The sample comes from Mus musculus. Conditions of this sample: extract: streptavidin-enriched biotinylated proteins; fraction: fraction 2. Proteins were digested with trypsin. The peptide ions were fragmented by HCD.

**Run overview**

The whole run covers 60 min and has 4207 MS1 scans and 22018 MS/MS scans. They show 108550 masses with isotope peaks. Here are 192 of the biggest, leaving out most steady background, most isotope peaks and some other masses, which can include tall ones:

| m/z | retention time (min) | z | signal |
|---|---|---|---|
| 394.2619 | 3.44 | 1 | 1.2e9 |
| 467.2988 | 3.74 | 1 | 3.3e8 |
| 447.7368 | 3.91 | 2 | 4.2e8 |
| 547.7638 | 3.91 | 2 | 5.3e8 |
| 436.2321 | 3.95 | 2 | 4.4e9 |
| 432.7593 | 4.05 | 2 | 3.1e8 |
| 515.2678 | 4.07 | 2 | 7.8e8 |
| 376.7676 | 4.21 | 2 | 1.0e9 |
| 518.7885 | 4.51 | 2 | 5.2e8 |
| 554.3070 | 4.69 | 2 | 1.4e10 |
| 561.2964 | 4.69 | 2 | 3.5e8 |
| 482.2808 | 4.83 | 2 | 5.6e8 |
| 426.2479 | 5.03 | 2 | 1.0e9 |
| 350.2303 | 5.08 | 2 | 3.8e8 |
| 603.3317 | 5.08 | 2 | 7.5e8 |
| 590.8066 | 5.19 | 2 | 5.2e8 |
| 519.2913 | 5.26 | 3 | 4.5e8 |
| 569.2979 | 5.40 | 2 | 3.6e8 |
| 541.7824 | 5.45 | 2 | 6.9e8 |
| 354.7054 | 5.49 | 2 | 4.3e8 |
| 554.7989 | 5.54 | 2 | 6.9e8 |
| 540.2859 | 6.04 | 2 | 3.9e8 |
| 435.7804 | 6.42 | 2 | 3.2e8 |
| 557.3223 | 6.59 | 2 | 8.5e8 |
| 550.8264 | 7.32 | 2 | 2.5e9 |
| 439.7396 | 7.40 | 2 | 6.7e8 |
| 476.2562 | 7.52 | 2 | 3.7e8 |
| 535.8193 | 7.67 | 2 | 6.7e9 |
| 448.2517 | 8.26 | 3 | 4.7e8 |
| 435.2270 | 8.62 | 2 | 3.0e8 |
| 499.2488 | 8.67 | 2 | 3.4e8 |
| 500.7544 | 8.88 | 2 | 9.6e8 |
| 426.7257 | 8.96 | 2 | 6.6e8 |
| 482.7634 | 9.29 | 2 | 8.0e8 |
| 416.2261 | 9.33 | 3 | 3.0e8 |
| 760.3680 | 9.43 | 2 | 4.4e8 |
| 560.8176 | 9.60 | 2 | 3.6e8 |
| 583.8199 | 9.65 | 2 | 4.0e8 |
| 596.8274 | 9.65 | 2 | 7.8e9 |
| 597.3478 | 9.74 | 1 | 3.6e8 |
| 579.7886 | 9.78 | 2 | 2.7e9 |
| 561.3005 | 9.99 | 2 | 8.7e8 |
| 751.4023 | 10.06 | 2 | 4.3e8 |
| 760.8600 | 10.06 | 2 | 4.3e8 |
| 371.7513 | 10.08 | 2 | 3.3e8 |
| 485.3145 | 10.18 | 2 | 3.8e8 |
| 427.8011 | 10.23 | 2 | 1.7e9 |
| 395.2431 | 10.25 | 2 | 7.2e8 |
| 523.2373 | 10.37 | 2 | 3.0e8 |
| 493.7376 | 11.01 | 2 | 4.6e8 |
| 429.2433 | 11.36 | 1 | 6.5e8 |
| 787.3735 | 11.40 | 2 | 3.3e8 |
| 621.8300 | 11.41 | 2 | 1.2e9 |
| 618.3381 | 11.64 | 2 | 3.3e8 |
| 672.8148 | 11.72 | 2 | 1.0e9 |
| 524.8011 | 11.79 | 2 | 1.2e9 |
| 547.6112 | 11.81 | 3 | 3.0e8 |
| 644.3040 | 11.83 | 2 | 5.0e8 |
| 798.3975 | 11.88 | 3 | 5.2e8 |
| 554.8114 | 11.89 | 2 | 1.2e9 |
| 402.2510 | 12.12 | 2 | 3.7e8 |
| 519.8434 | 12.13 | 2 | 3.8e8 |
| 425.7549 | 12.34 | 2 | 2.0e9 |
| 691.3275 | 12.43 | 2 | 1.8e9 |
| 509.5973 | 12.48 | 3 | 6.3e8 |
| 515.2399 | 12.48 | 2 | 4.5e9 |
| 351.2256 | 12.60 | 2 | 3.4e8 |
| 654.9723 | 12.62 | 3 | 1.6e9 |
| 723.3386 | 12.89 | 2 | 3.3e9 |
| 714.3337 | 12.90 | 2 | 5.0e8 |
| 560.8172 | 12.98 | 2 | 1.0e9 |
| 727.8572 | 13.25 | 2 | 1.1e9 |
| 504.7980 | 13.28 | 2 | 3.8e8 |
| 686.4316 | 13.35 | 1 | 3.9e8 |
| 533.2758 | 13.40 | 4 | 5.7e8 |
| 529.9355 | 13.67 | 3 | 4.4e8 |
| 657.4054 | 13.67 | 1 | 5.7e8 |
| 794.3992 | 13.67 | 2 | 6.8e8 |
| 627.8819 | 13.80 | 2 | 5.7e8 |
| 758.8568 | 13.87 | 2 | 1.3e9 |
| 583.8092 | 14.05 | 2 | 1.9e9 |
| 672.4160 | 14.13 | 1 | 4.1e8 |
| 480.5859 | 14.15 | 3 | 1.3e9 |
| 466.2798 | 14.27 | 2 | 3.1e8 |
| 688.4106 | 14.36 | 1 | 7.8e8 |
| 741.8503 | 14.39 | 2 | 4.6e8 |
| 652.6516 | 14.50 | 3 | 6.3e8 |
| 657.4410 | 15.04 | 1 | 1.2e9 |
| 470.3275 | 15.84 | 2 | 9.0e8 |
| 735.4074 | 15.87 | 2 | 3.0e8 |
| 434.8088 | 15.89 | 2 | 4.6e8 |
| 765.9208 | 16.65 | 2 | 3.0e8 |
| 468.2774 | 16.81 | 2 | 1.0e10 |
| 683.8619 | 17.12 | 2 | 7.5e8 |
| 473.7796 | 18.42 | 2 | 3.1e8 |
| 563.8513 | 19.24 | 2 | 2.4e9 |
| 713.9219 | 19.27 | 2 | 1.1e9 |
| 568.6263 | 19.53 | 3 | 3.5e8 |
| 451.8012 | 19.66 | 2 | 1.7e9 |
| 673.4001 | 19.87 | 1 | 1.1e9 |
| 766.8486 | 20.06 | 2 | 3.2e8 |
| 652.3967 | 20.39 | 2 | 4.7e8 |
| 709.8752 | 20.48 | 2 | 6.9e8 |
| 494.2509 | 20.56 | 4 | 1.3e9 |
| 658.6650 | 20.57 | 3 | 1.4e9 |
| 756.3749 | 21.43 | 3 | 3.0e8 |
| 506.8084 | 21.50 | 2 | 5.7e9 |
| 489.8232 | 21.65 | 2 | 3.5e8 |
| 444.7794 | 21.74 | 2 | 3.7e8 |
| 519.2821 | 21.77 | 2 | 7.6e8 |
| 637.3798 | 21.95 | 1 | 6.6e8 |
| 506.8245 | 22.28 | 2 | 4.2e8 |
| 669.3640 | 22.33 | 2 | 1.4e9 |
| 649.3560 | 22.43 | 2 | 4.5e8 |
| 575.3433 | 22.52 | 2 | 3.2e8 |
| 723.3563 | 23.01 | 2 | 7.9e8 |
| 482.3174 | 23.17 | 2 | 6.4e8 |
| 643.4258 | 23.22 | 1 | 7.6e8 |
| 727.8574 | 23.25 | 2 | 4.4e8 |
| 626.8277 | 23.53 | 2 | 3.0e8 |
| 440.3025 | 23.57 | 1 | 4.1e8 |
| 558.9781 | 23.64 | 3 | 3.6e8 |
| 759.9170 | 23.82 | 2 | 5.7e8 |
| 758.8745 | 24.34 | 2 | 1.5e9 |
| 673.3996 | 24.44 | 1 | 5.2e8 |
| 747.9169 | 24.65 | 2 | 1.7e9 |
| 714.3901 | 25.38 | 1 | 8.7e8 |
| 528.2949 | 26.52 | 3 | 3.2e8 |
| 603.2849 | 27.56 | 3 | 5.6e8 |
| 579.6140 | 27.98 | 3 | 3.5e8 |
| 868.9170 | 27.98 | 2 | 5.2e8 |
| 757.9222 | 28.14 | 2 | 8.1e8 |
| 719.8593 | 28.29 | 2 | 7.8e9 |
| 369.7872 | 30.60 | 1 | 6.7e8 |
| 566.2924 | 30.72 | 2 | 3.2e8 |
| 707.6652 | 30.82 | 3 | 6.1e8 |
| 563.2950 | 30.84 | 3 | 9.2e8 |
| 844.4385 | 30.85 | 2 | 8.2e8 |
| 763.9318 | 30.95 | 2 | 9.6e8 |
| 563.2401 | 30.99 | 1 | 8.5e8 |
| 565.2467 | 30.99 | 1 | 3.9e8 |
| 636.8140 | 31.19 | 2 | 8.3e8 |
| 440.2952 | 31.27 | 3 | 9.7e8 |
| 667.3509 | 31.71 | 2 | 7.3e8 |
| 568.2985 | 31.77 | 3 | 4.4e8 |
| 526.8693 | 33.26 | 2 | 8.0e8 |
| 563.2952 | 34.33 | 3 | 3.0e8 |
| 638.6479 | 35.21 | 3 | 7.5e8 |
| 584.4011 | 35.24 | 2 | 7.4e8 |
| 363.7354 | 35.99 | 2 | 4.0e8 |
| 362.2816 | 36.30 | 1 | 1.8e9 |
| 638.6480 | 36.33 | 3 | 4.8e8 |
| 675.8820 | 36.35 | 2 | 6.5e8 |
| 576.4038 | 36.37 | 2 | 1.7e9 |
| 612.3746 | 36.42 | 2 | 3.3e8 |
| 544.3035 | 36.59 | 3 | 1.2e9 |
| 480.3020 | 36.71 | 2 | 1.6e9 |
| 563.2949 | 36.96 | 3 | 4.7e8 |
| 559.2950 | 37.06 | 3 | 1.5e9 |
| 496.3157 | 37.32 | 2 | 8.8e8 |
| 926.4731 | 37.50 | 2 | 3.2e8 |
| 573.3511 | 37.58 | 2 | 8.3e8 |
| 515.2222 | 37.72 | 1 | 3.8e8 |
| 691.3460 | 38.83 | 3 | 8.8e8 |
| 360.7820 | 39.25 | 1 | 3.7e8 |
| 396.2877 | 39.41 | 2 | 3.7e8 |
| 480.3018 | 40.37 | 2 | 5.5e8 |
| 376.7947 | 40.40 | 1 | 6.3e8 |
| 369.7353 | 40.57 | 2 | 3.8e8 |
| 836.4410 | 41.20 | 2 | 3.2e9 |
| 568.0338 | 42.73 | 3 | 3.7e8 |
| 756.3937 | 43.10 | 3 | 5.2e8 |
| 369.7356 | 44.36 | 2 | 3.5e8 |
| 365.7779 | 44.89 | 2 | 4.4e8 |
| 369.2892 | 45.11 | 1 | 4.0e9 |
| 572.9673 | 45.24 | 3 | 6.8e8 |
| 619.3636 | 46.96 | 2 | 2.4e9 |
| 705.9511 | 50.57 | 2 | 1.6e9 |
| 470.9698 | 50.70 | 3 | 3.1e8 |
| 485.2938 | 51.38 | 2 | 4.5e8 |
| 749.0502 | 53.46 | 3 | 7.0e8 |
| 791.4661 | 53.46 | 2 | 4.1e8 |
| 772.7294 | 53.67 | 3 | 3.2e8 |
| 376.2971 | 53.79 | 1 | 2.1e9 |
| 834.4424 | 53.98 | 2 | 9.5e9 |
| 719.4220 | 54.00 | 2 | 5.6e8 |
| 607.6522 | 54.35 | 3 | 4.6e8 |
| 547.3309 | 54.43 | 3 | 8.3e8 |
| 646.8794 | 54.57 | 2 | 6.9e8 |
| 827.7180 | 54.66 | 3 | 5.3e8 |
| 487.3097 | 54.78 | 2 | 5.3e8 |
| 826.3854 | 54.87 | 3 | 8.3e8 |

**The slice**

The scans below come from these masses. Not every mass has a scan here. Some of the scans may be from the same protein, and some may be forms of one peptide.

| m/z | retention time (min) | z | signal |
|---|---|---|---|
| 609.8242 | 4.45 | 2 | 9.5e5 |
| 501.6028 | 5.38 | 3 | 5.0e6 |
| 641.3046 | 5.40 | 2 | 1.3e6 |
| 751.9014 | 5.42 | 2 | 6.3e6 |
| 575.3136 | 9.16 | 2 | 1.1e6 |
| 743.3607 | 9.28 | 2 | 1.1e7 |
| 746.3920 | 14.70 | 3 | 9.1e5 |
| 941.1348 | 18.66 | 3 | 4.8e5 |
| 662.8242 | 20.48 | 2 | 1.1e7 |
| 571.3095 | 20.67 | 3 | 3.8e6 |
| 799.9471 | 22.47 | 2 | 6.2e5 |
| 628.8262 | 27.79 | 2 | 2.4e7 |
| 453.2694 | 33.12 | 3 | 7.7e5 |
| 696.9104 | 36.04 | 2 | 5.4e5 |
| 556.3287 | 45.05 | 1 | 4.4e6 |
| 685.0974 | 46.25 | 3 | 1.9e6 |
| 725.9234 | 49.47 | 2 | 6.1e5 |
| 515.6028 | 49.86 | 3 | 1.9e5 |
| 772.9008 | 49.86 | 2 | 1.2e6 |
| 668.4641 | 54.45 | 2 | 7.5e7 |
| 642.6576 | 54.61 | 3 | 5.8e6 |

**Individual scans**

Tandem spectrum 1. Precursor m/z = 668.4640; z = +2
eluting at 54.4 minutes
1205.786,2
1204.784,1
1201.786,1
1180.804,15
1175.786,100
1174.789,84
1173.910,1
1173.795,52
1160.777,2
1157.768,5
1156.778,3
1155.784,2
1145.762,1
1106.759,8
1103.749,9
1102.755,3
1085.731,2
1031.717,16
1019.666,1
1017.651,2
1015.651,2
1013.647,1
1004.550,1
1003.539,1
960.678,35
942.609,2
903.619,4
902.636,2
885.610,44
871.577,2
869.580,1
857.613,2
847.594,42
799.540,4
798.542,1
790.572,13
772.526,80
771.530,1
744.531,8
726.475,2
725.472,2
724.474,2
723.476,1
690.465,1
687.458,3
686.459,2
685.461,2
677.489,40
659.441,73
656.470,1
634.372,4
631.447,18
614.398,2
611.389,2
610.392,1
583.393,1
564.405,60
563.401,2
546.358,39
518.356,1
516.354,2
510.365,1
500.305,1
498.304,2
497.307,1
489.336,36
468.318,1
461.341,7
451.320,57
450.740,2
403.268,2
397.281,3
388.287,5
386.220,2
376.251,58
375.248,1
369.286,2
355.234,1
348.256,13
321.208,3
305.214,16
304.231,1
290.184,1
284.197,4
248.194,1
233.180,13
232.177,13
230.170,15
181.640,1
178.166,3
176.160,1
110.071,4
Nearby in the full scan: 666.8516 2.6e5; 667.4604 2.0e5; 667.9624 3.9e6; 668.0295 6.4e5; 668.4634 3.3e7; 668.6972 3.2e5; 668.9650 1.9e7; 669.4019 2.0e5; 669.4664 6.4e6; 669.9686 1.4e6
Peak annotations: 451.32 is y1 +K[TMTpro]; 564.41 is y2 +L; 677.49 is y3 +L; 790.57 is y4 +I; 847.59 is y5 +G; 960.68 is y6 +I; 376.25 is b1 +[TMTpro]-A; 489.34 is b2 +I; 546.36 is b3 +G; 659.44 is b4 +I; 772.53 is b5 +L; 885.61 is b6 +L; 348.26 is a1; 461.34 is a2; 631.45 is a4; 744.53 is a5; 857.61 is a6; 284.20 is internal IGI; 397.28 is internal IGIL; 305.21 is whole tag
Candidate: [TMTpro]-AIGILLK[TMTpro]
Chance of being right: 50%
Could also be: [TMTpro]-AGIILLK[TMTpro] (confidence 25%)

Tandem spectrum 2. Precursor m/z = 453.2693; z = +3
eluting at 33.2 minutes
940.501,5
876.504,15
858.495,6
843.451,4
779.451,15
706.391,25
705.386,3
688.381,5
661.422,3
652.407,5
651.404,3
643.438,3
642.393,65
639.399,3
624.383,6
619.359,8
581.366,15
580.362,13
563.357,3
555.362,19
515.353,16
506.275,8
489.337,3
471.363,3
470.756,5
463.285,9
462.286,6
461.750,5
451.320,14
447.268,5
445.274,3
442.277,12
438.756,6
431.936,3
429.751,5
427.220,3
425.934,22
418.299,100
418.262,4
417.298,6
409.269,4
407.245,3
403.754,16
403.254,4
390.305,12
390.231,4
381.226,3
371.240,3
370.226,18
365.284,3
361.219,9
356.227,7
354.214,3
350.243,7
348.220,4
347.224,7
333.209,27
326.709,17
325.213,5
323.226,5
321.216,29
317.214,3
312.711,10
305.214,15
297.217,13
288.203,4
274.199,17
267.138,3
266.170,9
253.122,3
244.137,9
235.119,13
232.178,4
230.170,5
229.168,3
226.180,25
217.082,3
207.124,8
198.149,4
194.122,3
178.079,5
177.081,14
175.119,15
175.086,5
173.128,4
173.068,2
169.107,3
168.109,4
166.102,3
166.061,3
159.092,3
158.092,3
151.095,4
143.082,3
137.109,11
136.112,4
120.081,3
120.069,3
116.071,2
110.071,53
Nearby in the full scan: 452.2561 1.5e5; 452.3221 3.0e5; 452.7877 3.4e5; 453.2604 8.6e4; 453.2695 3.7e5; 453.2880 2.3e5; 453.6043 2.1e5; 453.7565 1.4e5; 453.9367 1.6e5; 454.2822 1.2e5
Peak annotations: 175.12 is y1 +R; 288.20 is y2 +I; 506.28 is y4 +AM[Oxidation]; 619.36 is y5 +L; 706.39 is y6 +S; 843.45 is y7 +H; 940.50 is y8 +P; 470.76 is y8++; 418.30 is b1 +[TMTpro]-L; 515.35 is b2 +P; 652.41 is b3 +H; 326.71 is b3++; 370.23 is b4++ +S; 462.29 is b6++ +LA; 158.09 is y1-NH3; 371.24 is y3-CH4SO; 442.28 is y4-CH4SO; 555.36 is y5-CH4SO; 642.39 is y6-CH4SO; 688.38 is y6-H2O; 779.45 is y7-CH4SO; 876.50 is y8-CH4SO; 438.76 is y8-CH4SO++; 461.75 is y8-H2O++; 361.22 is b4-H2O++; 390.31 is a1; 431.94 is p-CH4SO+++; 447.27 is p-H2O+++; 110.07 is immonium H; 305.21 is whole tag
Candidate: [TMTpro]-LPHSLAM[Oxidation]IR
Chance of being right: 99%
From: Peroxisomal bifunctional enzyme (Ehhadh, Q9DBM2)

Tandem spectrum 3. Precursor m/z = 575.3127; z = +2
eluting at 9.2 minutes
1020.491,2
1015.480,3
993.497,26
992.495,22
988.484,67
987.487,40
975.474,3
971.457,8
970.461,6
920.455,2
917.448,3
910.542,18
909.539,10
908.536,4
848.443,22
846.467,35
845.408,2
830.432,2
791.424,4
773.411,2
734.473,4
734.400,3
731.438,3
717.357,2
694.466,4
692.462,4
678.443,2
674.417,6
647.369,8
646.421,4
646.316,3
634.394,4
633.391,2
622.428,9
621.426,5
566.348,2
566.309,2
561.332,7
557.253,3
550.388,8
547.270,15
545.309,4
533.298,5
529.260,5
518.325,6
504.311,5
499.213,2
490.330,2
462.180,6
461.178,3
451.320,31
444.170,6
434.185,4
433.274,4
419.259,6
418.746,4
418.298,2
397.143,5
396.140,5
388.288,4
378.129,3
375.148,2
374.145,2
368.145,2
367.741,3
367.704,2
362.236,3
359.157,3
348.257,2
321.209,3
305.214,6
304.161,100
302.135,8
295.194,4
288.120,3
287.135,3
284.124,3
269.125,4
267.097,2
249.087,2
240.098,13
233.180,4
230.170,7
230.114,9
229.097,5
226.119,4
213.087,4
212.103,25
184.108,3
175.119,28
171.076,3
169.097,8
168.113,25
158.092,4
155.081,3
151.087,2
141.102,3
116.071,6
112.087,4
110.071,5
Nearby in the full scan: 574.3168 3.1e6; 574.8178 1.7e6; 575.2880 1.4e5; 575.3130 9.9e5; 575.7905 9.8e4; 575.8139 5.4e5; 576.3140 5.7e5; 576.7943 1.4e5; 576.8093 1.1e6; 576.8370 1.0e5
Peak annotations: 175.12 is y1 +R; 304.16 is y2 +E; 646.32 is y6; 717.36 is y7 +A; 362.24 is b1 +[TMTpro]-G; 433.27 is b2 +A; 504.31 is b3 +A; 561.33 is b4 +G; 674.42 is b5 +L; 731.44 is b6 +G; 846.47 is b7 +D; 158.09 is y1-NH3; 287.14 is y2-NH3; 646.42 is a5; 566.31 is p-H2O++; 112.09 is immonium R-NH3; 305.21 is whole tag
Candidate: [TMTpro]-GAAGLGDER
Chance of being right: 99%
From: Band 4.1-like protein 4B (Epb41l4b, Q9JMC8)

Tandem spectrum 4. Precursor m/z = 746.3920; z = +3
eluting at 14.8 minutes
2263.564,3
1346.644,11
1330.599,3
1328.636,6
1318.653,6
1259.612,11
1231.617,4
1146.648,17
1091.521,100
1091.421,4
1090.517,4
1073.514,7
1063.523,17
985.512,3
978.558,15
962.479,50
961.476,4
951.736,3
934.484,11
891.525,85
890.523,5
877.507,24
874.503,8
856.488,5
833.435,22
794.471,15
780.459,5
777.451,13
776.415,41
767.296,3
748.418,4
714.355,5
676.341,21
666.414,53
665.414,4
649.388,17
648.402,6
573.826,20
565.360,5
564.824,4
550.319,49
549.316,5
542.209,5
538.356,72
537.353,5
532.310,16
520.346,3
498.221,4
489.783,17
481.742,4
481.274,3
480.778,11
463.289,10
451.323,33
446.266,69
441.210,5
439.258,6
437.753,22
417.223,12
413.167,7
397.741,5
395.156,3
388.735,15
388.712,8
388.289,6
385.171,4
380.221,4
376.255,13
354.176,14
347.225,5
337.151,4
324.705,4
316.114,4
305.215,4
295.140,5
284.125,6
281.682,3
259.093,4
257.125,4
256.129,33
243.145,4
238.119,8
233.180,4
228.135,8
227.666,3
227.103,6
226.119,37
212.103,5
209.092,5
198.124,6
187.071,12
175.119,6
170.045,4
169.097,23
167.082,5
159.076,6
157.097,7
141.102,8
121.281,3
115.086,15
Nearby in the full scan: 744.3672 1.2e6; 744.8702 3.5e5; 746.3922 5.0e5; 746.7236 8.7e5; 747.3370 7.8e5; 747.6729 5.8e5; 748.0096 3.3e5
Peak annotations: 451.32 is y1 +K[TMTpro]; 538.36 is y2 +S; 666.41 is y3 +Q; 794.47 is y4 +Q; 397.74 is y4++; 891.53 is y5 +P; 446.27 is y5++; 978.56 is y6 +S; 489.78 is y6++; 1146.65 is y8 +PA; 573.83 is y8++; 376.26 is b1 +[TMTpro]-A; 463.29 is b2 +S; 550.32 is b3 +S; 776.42 is b5 +PE; 833.44 is b6 +G; 962.48 is b7 +E; 1091.52 is b8 +E; 1259.61 is b10 +PA; 1346.64 is b11 +S; 520.35 is y2-H2O; 648.40 is y3-H2O; 649.39 is y3-NH3; 324.71 is y3-H2O++; 777.45 is y4-NH3; 388.74 is y4-H2O++; 874.50 is y5-NH3; 437.75 is y5-NH3++; 480.78 is y6-H2O++; 481.27 is y6-NH3++; 564.82 is y8-H2O++; 532.31 is b3-H2O; 1073.51 is b8-H2O; 1328.64 is b11-H2O; 748.42 is a5; 934.48 is a7; 1063.52 is a8; 1231.62 is a10; 1318.65 is a11; 141.10 is internal PA-CO; 159.08 is internal AS; 169.10 is internal PA; 187.07 is internal EG; 198.12 is internal PQ-CO; 209.09 is internal PE-H2O; 226.12 is internal PQ; 227.10 is internal PE; 238.12 is internal PAS-H2O; 256.13 is internal PAS; 257.13 is internal QQ; 259.09 is internal EE; 284.13 is internal PEG; 316.11 is internal EGE; 354.18 is internal PQQ; 385.17 is internal EPAS; 413.17 is internal PEGE; 441.21 is internal SPQQ; 542.21 is internal PEGEE; 305.22 is whole tag
Candidate: [TMTpro]-ASSPEGEEPASPQQSK[TMTpro]
Chance of being right: 99%
From: Partitioning defective 3 homolog B (Pard3b, Q9CSB4)

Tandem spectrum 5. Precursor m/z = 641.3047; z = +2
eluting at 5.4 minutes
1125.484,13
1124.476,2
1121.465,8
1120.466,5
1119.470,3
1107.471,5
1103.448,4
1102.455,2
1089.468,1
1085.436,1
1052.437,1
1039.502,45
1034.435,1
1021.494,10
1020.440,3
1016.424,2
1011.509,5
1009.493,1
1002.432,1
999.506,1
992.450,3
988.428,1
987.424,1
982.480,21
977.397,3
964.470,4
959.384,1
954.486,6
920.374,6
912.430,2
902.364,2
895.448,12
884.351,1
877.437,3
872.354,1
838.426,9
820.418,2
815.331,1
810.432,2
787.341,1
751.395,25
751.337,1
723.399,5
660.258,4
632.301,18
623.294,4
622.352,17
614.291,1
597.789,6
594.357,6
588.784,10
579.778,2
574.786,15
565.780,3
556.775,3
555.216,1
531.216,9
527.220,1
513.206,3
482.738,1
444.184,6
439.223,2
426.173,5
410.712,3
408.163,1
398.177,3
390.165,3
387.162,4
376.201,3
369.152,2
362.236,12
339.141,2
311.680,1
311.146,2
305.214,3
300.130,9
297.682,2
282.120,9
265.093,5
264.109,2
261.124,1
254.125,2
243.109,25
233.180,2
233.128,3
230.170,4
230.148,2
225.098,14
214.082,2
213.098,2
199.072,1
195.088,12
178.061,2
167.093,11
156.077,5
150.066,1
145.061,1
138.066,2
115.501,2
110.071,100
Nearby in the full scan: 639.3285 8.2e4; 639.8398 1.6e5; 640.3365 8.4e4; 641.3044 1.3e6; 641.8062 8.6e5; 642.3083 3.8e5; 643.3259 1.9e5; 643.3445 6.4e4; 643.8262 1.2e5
Peak annotations: 243.11 is y2 +HS; 300.13 is y3 +G; 387.16 is y4 +S; 444.18 is y5 +G; 531.22 is y6 +S; 660.26 is y7 +E; 920.37 is y9 +PY; 362.24 is b1 +[TMTpro]-G; 622.35 is b3 +PY; 751.40 is b4 +E; 838.43 is b5 +S; 895.45 is b6 +G; 982.48 is b7 +S; 1039.50 is b8 +G; 588.78 is b9++ +H; 225.10 is y2-H2O; 282.12 is y3-H2O; 369.15 is y4-H2O; 426.17 is y5-H2O; 513.21 is y6-H2O; 902.36 is y9-H2O; 820.42 is b5-H2O; 877.44 is b6-H2O; 964.47 is b7-H2O; 1021.49 is b8-H2O; 579.78 is b9-H2O++; 594.36 is a3; 723.40 is a4; 810.43 is a5; 954.49 is a7; 1011.51 is a8; 632.30 is p-H2O++; 145.06 is internal SG; 167.09 is internal GH-CO; 195.09 is internal GH; 233.13 is internal PY-CO; 261.12 is internal PY; 339.14 is internal GSGH; 390.17 is internal PYE; 110.07 is immonium H; 305.21 is whole tag
Candidate: [TMTpro]-GPYESGSGHS
Chance of being right: 99%
From: Hornerin (HRNR, Q86YZ3, Homo sapiens), a common contaminant

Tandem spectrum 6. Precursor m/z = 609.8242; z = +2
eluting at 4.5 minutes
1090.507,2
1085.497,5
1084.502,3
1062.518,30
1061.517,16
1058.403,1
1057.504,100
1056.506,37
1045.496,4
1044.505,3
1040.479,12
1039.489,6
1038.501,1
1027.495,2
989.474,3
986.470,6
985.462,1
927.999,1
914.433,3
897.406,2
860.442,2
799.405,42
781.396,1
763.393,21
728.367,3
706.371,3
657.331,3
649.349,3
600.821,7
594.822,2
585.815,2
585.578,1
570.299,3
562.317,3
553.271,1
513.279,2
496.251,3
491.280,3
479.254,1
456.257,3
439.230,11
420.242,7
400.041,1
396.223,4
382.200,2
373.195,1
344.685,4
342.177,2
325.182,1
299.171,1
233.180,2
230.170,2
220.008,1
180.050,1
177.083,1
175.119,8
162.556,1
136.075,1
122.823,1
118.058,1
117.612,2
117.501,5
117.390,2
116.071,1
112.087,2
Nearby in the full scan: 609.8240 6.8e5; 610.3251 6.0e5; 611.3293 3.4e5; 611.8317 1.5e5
Peak annotations: 175.12 is y1 +R; 456.26 is y4 +PPS; 513.28 is y5 +G; 570.30 is y6 +G; 657.33 is y7 +S; 728.37 is y8 +A; 799.41 is y9 +A; 420.24 is b1 +[TMTpro]-D; 491.28 is b2 +A; 562.32 is b3 +A; 649.35 is b4 +S; 706.37 is b5 +G; 763.39 is b6 +G; 860.44 is b7 +P; 342.18 is y3-NH3; 439.23 is y4-NH3; 496.25 is y5-NH3; 553.27 is y6-NH3; 781.40 is y9-H2O; 600.82 is p-H2O++; 112.09 is immonium R-NH3
Candidate: [TMTpro]-DAASGGPPSR
Chance of being right: 99%
From: Phosphatidylinositol polyphosphate 5-phosphatase type IV (Inpp5e, Q9JII1)

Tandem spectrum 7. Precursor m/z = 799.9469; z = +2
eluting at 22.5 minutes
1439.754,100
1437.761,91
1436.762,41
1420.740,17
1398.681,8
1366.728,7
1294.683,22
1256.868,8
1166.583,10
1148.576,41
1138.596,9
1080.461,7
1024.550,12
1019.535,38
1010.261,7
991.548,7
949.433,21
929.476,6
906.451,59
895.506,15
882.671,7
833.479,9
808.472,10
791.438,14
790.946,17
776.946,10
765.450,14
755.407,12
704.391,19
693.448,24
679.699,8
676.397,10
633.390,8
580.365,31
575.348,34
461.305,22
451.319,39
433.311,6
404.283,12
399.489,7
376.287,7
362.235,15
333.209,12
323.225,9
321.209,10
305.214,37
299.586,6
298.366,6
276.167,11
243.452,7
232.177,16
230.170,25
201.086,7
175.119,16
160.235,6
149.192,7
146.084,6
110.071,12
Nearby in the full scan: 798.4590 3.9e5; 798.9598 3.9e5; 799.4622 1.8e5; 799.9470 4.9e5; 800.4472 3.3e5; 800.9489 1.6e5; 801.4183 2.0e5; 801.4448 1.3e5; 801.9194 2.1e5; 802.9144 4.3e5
Peak annotations: 451.32 is y1 +K[TMTpro]; 580.37 is y2 +E; 693.45 is y3 +I; 808.47 is y4 +D; 895.51 is y5 +S; 1024.55 is y6 +E; 1138.60 is y7 +N; 362.24 is b1 +[TMTpro]-G; 461.31 is b2 +V; 575.35 is b3 +N; 704.39 is b4 +E; 906.45 is b6 +SD; 1019.54 is b7 +I; 1148.58 is b8 +E; 433.31 is a2; 676.40 is a4; 790.95 is p-H2O++; 305.21 is whole tag
Candidate: [TMTpro]-GVNESDIEK[TMTpro]
Chance of being right: 99%
From: Tubulointerstitial nephritis antigen-like (Tinag, Q9WUR0)

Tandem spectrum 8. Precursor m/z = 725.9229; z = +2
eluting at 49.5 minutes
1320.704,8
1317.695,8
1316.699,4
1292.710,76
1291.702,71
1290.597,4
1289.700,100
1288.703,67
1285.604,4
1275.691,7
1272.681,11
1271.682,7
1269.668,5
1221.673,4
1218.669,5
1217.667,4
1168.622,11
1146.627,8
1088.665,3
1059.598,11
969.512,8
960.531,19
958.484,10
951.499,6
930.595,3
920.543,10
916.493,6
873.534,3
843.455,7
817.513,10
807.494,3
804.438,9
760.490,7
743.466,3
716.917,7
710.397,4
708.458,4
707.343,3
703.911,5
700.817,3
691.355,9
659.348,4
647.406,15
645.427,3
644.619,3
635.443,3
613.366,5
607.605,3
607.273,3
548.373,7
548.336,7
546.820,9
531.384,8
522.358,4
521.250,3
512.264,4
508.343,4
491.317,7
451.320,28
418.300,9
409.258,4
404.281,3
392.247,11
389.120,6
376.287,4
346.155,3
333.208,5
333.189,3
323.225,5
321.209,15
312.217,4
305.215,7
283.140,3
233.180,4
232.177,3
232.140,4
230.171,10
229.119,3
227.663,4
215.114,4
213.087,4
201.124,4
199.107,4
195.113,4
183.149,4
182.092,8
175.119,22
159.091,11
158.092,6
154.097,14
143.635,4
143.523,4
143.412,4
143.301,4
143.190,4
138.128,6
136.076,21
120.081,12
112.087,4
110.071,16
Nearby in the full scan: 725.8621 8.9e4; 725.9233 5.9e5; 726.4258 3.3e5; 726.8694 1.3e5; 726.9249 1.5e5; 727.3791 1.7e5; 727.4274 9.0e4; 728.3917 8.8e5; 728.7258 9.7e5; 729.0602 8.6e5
Peak annotations: 175.12 is y1 +R; 232.14 is y2 +G; 521.25 is y5 +GTM; 691.36 is y7 +GL; 804.44 is y8 +L; 960.53 is y10 +GV; 1059.60 is y11 +V; 392.25 is b1 +[TMTpro]-S; 491.32 is b2 +V; 548.34 is b3 +G; 647.41 is b4 +V; 760.49 is b5 +L; 817.51 is b6 +G; 930.60 is b7 +L; 1088.67 is b9 +GT; 158.09 is y1-NH3; 215.11 is y2-NH3; 346.16 is y3-NH3; 716.92 is p-H2O++; 112.09 is immonium R-NH3; 305.22 is whole tag
Candidate: [TMTpro]-SVGVLGLGTMGR
Chance of being right: 99%
From: Peroxisomal bifunctional enzyme (Ehhadh, Q9DBM2)

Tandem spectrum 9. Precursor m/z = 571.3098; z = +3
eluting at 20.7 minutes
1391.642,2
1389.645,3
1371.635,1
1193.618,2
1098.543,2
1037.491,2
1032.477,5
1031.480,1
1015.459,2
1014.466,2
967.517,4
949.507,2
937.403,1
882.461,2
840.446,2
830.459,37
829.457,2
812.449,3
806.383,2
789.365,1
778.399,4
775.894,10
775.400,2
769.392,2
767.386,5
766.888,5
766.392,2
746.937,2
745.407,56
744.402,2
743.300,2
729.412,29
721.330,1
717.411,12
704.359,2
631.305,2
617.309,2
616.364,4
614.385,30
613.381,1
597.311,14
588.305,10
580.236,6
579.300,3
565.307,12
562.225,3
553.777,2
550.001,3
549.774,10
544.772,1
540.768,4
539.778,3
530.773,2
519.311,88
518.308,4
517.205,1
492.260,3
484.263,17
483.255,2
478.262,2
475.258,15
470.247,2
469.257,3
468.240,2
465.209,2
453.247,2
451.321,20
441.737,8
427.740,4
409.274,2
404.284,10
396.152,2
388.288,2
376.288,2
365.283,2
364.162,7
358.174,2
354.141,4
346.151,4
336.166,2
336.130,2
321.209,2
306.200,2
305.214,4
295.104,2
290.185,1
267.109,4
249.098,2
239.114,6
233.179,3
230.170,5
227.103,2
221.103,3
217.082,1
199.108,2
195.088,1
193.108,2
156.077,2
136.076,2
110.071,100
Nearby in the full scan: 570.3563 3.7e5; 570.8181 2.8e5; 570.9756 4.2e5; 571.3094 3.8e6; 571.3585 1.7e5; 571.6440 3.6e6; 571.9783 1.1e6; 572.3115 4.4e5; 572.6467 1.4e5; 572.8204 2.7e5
Peak annotations: 451.32 is y1 +K[TMTpro]; 614.39 is y2 +Y; 729.41 is y3 +D; 830.46 is y4 +T; 967.52 is y5 +H; 484.26 is y5++; 1193.62 is y7 +PE; 597.31 is y7++; 404.28 is b1 +[TMTpro]-V; 519.31 is b2 +D; 616.36 is b3 +P; 745.41 is b4 +E; 882.46 is b5 +H; 441.74 is b5++; 492.26 is b6++ +T; 1098.54 is b7 +D; 549.77 is b7++; 631.31 is b8++ +Y; 812.45 is y4-H2O; 949.51 is y5-H2O; 475.26 is y5-H2O++; 539.78 is y6-H2O++; 588.31 is y7-H2O++; 483.26 is b6-H2O++; 540.77 is b7-H2O++; 376.29 is a1; 717.41 is a4; 565.31 is p-H2O+++; 199.11 is internal PE-CO; 217.08 is internal TD; 221.10 is internal HT-H2O; 227.10 is internal PE; 239.11 is internal HT; 249.10 is internal EH-H2O; 267.11 is internal EH; 336.13 is internal HTD-H2O; 346.15 is internal PEH-H2O; 354.14 is internal HTD; 364.16 is internal PEH; 465.21 is internal PEHT; 517.21 is internal HTDY; 580.24 is internal PEHTD; 743.30 is internal PEHTDY; 110.07 is immonium H; 136.08 is immonium Y; 305.21 is whole tag
Candidate: [TMTpro]-VDPEHTDYK[TMTpro]
Chance of being right: 99%
From: Phosphatidylinositol polyphosphate 5-phosphatase type IV (Inpp5e, Q9JII1)

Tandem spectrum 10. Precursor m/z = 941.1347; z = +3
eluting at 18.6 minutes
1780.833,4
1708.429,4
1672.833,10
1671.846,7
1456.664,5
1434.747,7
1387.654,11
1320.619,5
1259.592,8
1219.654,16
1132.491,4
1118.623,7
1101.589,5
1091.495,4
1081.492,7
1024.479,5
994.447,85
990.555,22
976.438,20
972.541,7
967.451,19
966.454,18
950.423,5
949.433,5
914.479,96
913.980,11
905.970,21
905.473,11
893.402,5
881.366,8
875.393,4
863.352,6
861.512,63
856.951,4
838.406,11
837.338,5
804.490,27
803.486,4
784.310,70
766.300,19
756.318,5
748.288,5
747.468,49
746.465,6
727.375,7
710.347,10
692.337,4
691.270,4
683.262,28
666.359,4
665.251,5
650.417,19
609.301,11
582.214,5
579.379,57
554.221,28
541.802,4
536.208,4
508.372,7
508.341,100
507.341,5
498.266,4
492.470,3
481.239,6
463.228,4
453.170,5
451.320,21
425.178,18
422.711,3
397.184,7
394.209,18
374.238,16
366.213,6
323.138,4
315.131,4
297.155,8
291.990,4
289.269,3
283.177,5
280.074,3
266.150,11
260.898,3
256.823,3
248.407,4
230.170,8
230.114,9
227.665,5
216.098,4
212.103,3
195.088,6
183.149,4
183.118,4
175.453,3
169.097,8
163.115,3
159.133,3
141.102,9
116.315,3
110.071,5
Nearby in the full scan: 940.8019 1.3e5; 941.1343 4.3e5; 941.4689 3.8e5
Peak annotations: 451.32 is y1 +K[TMTpro]; 508.34 is y2 +G; 579.38 is y3 +A; 650.42 is y4 +A; 747.47 is y5 +P; 374.24 is y5++; 804.49 is y6 +G; 861.51 is y7 +G; 990.56 is y8 +E; 1219.65 is y10 +TQ; 1434.75 is y12 +SQ; 914.48 is y16++; 425.18 is b4; 554.22 is b5 +E; 683.26 is b6 +E; 784.31 is b7 +T; 881.37 is b8 +P; 994.45 is b9 +L; 1091.50 is b10 +P; 1259.59 is b12 +PA; 1387.65 is b13 +Q; 972.54 is y8-H2O; 1101.59 is y9-NH3; 856.95 is y15-H2O++; 905.47 is y16-H2O++; 905.97 is y16-NH3++; 536.21 is b5-H2O; 665.25 is b6-H2O; 766.30 is b7-H2O; 863.35 is b8-H2O; 976.44 is b9-H2O; 1456.66 is b14-H2O; 397.18 is a4; 756.32 is a7; 966.45 is a9; 141.10 is internal PA-CO; 169.10 is internal PA; 195.09 is internal GH; 212.10 is internal GGP; 216.10 is internal QS; 230.11 is internal QT; 266.15 is internal PPA; 297.16 is internal PAQ; 315.13 is internal QEG; 394.21 is internal PPAQ; 453.17 is internal EGHE; 481.24 is internal PPAQS; 609.30 is internal PPAQSQ; 110.07 is immonium H; 967.45 is a9 13C
Candidate: TEGHEETPLPPAQSQTQEGGPAAGK[TMTpro]
Chance of being right: 99%
From: Microtubule-associated protein 6 (Map6, Q7TSJ2)

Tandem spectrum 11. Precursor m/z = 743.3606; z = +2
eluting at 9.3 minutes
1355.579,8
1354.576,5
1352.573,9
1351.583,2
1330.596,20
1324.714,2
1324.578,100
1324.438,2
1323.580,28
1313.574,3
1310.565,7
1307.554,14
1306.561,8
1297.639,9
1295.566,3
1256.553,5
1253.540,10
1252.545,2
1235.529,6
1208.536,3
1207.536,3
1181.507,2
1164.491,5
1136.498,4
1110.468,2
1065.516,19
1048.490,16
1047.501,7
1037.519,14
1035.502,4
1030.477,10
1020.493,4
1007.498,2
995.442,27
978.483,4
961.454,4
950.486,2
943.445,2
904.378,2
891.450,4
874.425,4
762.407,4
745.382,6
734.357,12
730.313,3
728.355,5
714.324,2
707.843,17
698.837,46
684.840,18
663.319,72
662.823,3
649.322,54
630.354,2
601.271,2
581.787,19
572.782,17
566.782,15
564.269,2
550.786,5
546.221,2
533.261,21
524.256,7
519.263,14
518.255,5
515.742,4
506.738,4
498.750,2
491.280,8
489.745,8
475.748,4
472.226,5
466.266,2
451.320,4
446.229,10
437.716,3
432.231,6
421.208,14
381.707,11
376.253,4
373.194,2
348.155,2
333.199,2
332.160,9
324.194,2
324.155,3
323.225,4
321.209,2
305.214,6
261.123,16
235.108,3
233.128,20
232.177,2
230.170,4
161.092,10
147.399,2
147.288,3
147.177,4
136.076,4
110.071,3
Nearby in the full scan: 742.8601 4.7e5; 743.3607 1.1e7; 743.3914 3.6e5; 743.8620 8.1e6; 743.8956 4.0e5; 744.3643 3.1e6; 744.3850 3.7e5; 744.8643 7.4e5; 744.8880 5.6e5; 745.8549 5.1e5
Peak annotations: 161.09 is y2 +AA; 324.16 is y3 +Y; 421.21 is y4 +P; 995.44 is y9; 1110.47 is y10 +D; 376.25 is b1 +[TMTpro]-A; 491.28 is b2 +D; 762.41 is b4 +RD; 891.45 is b5 +E; 446.23 is b5++; 978.48 is b6 +S; 489.75 is b6++; 1065.52 is b7 +S; 533.26 is b7++; 581.79 is b8++ +P; 663.32 is b9++ +Y; 698.84 is b10++ +A; 630.35 is b3-NH3; 745.38 is b4-NH3; 874.43 is b5-NH3; 437.72 is b5-NH3++; 961.45 is b6-NH3; 1047.50 is b7-H2O; 1048.49 is b7-NH3; 524.26 is b7-H2O++; 572.78 is b8-H2O++; 950.49 is a6; 1037.52 is a7; 734.36 is p-H2O++; 332.16 is internal PYA; 348.16 is internal SPY; 136.08 is immonium Y; 305.21 is whole tag
Candidate: [TMTpro]-ADRDESSPYAA
Chance of being right: 99%
From: Small ribosomal subunit protein uS11 (Rps14, P62264)

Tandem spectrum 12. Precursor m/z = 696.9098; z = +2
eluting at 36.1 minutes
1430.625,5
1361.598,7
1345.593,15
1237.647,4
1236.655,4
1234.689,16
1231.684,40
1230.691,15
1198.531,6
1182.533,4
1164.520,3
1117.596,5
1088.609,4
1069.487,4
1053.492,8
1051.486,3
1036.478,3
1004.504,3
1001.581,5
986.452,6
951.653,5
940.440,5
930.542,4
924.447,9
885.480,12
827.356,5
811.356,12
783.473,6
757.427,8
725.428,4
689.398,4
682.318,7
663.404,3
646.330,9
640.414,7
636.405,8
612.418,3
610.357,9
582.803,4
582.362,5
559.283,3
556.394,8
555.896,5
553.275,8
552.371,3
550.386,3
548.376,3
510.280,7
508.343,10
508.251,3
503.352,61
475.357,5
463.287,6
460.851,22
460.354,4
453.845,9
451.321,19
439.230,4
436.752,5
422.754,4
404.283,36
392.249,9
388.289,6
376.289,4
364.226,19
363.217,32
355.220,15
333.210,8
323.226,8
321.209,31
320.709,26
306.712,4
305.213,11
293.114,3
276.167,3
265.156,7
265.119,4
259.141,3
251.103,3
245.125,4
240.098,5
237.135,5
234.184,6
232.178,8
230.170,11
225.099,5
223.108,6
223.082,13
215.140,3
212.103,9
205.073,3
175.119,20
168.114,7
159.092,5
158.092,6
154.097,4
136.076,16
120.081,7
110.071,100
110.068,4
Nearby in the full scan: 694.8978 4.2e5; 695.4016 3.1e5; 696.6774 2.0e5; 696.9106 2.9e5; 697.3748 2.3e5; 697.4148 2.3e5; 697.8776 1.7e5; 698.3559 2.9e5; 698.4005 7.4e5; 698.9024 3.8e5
Peak annotations: 451.32 is y1 +K[TMTpro]; 508.34 is y2 +G; 636.41 is y3 +Q; 783.47 is y4 +F; 930.54 is y5 +F; 1001.58 is y6 +A; 392.25 is b1 +[TMTpro]-S; 463.29 is b2 +A; 610.36 is b3 +F; 757.43 is b4 +F; 885.48 is b5 +Q; 582.36 is a3; 120.08 is immonium F
Candidate: [TMTpro]-SAFFQGK[TMTpro]
Chance of being right: 75%
From: Sterol carrier protein 2 (Scp2, P32020), if the peptide is right

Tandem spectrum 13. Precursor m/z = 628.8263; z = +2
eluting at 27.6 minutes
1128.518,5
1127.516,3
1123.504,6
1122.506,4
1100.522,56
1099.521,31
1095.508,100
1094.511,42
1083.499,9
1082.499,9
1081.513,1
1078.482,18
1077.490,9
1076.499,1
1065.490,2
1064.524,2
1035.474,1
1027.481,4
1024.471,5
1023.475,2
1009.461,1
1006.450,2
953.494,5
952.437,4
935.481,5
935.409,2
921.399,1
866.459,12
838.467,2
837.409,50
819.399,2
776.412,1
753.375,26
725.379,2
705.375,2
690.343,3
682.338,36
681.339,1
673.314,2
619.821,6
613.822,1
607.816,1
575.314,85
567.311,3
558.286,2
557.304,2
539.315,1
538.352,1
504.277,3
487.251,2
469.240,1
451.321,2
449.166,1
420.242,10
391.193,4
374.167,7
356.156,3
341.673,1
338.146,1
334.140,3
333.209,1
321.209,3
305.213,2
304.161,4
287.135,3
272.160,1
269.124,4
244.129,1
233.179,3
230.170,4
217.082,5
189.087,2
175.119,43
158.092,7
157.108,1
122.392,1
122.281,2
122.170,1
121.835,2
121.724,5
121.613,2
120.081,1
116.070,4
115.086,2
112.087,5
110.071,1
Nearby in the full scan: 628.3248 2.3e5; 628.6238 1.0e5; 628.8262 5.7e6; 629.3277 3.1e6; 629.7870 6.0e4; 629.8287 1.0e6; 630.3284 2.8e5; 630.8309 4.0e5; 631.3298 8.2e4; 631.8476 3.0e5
Peak annotations: 175.12 is y1 +R; 304.16 is y2 +E; 391.19 is y3 +S; 504.28 is y4 +L; 575.31 is y5 +A; 690.34 is y6 +D; 837.41 is y7 +F; 420.24 is b1 +[TMTpro]-D; 567.31 is b2 +F; 682.34 is b3 +D; 753.38 is b4 +A; 866.46 is b5 +L; 953.49 is b6 +S; 157.11 is y1-H2O; 158.09 is y1-NH3; 287.14 is y2-NH3; 374.17 is y3-NH3; 487.25 is y4-NH3; 244.13 is y4-NH3++; 557.30 is y5-H2O; 558.29 is y5-NH3; 673.31 is y6-NH3; 819.40 is y7-H2O; 935.48 is b6-H2O; 1064.52 is b7-H2O; 539.32 is a2; 725.38 is a4; 838.47 is a5; 619.82 is p-H2O++; 189.09 is internal SE-CO; 217.08 is internal SE; 272.16 is internal ALS; 334.14 is internal FDA; 112.09 is immonium R-NH3; 120.08 is immonium F; 305.21 is whole tag
Candidate: [TMTpro]-DFDALSER
Chance of being right: 99%
From: ADP-ribosylation factor-like protein 13B (Arl13b, Q640N2)

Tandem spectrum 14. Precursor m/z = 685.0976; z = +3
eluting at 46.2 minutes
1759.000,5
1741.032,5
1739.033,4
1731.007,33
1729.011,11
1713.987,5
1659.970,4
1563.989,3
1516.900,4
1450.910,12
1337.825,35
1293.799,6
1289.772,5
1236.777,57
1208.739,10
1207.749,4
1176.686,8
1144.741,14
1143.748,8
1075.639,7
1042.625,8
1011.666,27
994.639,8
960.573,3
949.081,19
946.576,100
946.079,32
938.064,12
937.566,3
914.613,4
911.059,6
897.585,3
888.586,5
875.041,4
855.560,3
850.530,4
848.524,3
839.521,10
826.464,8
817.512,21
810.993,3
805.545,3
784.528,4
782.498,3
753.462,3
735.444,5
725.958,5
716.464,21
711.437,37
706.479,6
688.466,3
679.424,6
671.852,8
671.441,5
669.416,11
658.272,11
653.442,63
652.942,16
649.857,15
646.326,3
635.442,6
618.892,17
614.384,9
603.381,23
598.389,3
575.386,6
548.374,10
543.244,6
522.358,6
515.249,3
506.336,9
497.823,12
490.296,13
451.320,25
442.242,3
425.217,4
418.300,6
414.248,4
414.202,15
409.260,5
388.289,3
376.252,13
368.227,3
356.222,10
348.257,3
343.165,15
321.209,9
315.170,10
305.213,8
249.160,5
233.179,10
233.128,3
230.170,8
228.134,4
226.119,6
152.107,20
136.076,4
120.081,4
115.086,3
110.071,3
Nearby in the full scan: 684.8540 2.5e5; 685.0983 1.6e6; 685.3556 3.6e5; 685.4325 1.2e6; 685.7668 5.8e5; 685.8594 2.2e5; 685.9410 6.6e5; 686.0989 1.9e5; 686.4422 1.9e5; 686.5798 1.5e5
Peak annotations: 451.32 is y1 +K[TMTpro]; 548.37 is y2 +P; 914.61 is y5 +PIR; 1011.67 is y6 +P; 506.34 is y6++; 1236.78 is y8 +PQ; 618.89 is y8++; 1337.83 is y9 +T; 669.42 is y9++; 1450.91 is y10 +I; 725.96 is y10++; 1563.99 is y11 +L; 782.50 is y11++; 839.52 is y12++ +N; 376.25 is b1 +[TMTpro]-A; 490.30 is b2 +N; 603.38 is b3 +L; 716.46 is b4 +I; 817.51 is b5 +T; 1042.63 is b7 +PQ; 753.46 is b11++; 897.59 is y5-NH3; 994.64 is y6-NH3; 497.82 is y6-NH3++; 348.26 is a1; 575.39 is a3; 688.47 is a4; 679.42 is p-NH3+++; 305.21 is whole tag
Candidate: [TMTpro]-ANLITPQPPIRPK[TMTpro]
Chance of being right: 99%
From: Phosphatidylinositol polyphosphate 5-phosphatase type IV (Inpp5e, Q9JII1)

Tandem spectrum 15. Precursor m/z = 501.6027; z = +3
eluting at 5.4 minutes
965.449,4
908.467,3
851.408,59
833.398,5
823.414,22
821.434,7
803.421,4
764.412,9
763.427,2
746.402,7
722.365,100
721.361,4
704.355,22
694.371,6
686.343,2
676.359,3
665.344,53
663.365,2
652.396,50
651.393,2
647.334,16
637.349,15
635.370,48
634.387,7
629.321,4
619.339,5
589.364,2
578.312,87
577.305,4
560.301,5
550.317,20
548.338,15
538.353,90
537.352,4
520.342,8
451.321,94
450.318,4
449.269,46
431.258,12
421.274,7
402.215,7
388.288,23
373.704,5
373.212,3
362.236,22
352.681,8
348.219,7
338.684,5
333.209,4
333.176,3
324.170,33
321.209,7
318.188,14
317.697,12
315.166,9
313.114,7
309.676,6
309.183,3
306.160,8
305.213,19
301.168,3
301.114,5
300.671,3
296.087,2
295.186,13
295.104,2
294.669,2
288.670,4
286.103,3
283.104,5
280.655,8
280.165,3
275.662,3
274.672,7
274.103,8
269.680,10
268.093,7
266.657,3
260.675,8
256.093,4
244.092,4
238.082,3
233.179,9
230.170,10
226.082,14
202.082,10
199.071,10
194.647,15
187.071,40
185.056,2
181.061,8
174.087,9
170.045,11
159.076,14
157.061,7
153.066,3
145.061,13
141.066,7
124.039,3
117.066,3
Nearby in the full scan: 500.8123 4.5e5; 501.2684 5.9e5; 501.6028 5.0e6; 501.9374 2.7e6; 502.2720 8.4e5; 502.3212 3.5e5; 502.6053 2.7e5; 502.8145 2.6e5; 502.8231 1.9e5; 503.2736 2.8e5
Peak annotations: 451.32 is y1 +K[TMTpro]; 538.35 is y2 +S; 269.68 is y2++; 652.40 is y3 +N; 362.24 is b1 +[TMTpro]-G; 449.27 is b2 +S; 578.31 is b3 +E; 665.34 is b4 +S; 722.37 is b5 +G; 851.41 is b6 +E; 965.45 is b7 +N; 520.34 is y2-H2O; 260.68 is y2-H2O++; 634.39 is y3-H2O; 635.37 is y3-NH3; 317.70 is y3-H2O++; 318.19 is y3-NH3++; 763.43 is y4-H2O; 764.41 is y4-NH3; 821.43 is y5-NH3; 908.47 is y6-NH3; 431.26 is b2-H2O; 560.30 is b3-H2O; 647.33 is b4-H2O; 704.36 is b5-H2O; 833.40 is b6-H2O; 421.27 is a2; 550.32 is a3; 637.35 is a4; 694.37 is a5; 823.41 is a6; 117.07 is internal SG-CO; 145.06 is internal SG; 159.08 is internal GE-CO; 174.09 is internal NS-CO; 187.07 is internal GE; 202.08 is internal NS; 226.08 is internal EN-H2O; 244.09 is internal EN; 256.09 is internal ESG-H2O; 274.10 is internal ESG; 283.10 is internal GEN-H2O; 301.11 is internal GEN; 305.21 is whole tag
Candidate: [TMTpro]-GSESGENSK[TMTpro]
Chance of being right: 99%
From: ADP-ribosylation factor-like protein 13B (Arl13b, Q640N2)

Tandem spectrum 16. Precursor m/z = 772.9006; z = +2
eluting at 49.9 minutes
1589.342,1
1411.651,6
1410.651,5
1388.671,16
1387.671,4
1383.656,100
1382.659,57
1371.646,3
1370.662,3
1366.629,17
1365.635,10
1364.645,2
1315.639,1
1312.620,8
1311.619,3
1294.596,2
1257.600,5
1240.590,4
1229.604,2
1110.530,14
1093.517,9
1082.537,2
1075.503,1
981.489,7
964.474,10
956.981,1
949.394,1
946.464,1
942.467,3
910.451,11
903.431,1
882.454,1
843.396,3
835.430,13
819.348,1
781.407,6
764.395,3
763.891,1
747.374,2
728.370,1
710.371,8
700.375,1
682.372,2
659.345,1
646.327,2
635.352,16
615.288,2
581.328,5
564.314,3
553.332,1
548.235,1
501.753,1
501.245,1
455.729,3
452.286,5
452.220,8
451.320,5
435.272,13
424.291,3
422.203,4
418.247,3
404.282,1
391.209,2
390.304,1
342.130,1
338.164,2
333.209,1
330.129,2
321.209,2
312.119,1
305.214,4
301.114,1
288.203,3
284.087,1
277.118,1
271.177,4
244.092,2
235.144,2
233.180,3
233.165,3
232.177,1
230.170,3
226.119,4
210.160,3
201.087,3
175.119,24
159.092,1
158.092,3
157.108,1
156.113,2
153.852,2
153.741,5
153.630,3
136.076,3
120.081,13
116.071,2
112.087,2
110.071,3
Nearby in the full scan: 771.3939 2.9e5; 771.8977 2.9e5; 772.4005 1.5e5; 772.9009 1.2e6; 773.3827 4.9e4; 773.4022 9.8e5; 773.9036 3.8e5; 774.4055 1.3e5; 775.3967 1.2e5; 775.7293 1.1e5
Peak annotations: 175.12 is y1 +R; 288.20 is y2 +I; 435.27 is y3 +F; 564.31 is y4 +E; 635.35 is y5 +A; 764.40 is y6 +E; 835.43 is y7 +A; 964.47 is y8 +E; 1093.52 is y9 +E; 452.29 is b1 +[TMTpro]-F; 581.33 is b2 +E; 710.37 is b3 +E; 781.41 is b4 +A; 910.45 is b5 +E; 981.49 is b6 +A; 1110.53 is b7 +E; 1257.60 is b8 +F; 157.11 is y1-H2O; 158.09 is y1-NH3; 271.18 is y2-NH3; 418.25 is y3-NH3; 747.37 is y6-NH3; 946.46 is y8-H2O; 1075.50 is y9-H2O; 424.29 is a1; 553.33 is a2; 682.37 is a3; 882.45 is a5; 1082.54 is a7; 1229.60 is a8; 763.89 is p-H2O++; 312.12 is internal EEA-H2O; 330.13 is internal EEA; 112.09 is immonium R-NH3; 120.08 is immonium F; 305.21 is whole tag
Candidate: [TMTpro]-FEEAEAEFIR
Chance of being right: 99%
From: Intraflagellar transport protein 172 homolog (Ift172, Q6VH22)

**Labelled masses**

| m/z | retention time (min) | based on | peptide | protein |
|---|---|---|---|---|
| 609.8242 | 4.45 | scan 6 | [TMTpro]-DAASGGPPSR | Inpp5e |
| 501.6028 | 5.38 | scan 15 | [TMTpro]-GSESGENSK[TMTpro] | Arl13b |
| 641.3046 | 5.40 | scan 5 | [TMTpro]-GPYESGSGHS | HRNR of Homo sapiens, a contaminant |
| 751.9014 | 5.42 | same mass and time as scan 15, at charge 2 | [TMTpro]-GSESGENSK[TMTpro] | Arl13b |
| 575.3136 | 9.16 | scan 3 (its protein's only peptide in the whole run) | [TMTpro]-GAAGLGDER | Epb41l4b (rests on one peptide) |
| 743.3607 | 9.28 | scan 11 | [TMTpro]-ADRDESSPYAA | Rps14 |
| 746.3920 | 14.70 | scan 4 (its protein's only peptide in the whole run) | [TMTpro]-ASSPEGEEPASPQQSK[TMTpro] | Pard3b (rests on one peptide) |
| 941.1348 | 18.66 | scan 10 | TEGHEETPLPPAQSQTQEGGPAAGK[TMTpro] | Map6 |
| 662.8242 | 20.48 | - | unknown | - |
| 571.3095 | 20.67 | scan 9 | [TMTpro]-VDPEHTDYK[TMTpro] | Inpp5e |
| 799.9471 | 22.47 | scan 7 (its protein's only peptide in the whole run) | [TMTpro]-GVNESDIEK[TMTpro] | Tinag (rests on one peptide) |
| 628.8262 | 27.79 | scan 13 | [TMTpro]-DFDALSER | Arl13b |
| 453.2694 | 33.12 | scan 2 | [TMTpro]-LPHSLAM[Oxidation]IR | Ehhadh |
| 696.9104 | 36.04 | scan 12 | [TMTpro]-SAFFQGK[TMTpro] (uncertain) | Scp2, if the peptide is right |
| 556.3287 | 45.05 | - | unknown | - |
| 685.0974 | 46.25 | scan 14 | [TMTpro]-ANLITPQPPIRPK[TMTpro] | Inpp5e |
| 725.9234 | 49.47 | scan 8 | [TMTpro]-SVGVLGLGTMGR | Ehhadh |
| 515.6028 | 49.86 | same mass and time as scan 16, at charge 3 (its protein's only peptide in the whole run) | [TMTpro]-FEEAEAEFIR | Ift172 (rests on one peptide) |
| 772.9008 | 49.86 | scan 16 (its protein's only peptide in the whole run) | [TMTpro]-FEEAEAEFIR | Ift172 (rests on one peptide) |
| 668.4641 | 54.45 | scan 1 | [TMTpro]-AIGILLK[TMTpro] (only a guess) | - |
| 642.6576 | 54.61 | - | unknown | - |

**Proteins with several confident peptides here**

- Scans 2 and 8: 2 peptides of Peroxisomal bifunctional enzyme (Ehhadh, Q9DBM2). These scans cover residues 7-15 and 297-308 of its 718 residues.
- Scans 6, 9 and 14: 3 peptides of Phosphatidylinositol polyphosphate 5-phosphatase type IV (Inpp5e, Q9JII1). These scans cover residues 71-83, 179-188 and 216-224 of its 647 residues.
- Scans 13 and 15: 2 peptides of ADP-ribosylation factor-like protein 13B (Arl13b, Q640N2). These scans cover residues 193-200 and 336-344 of its 427 residues.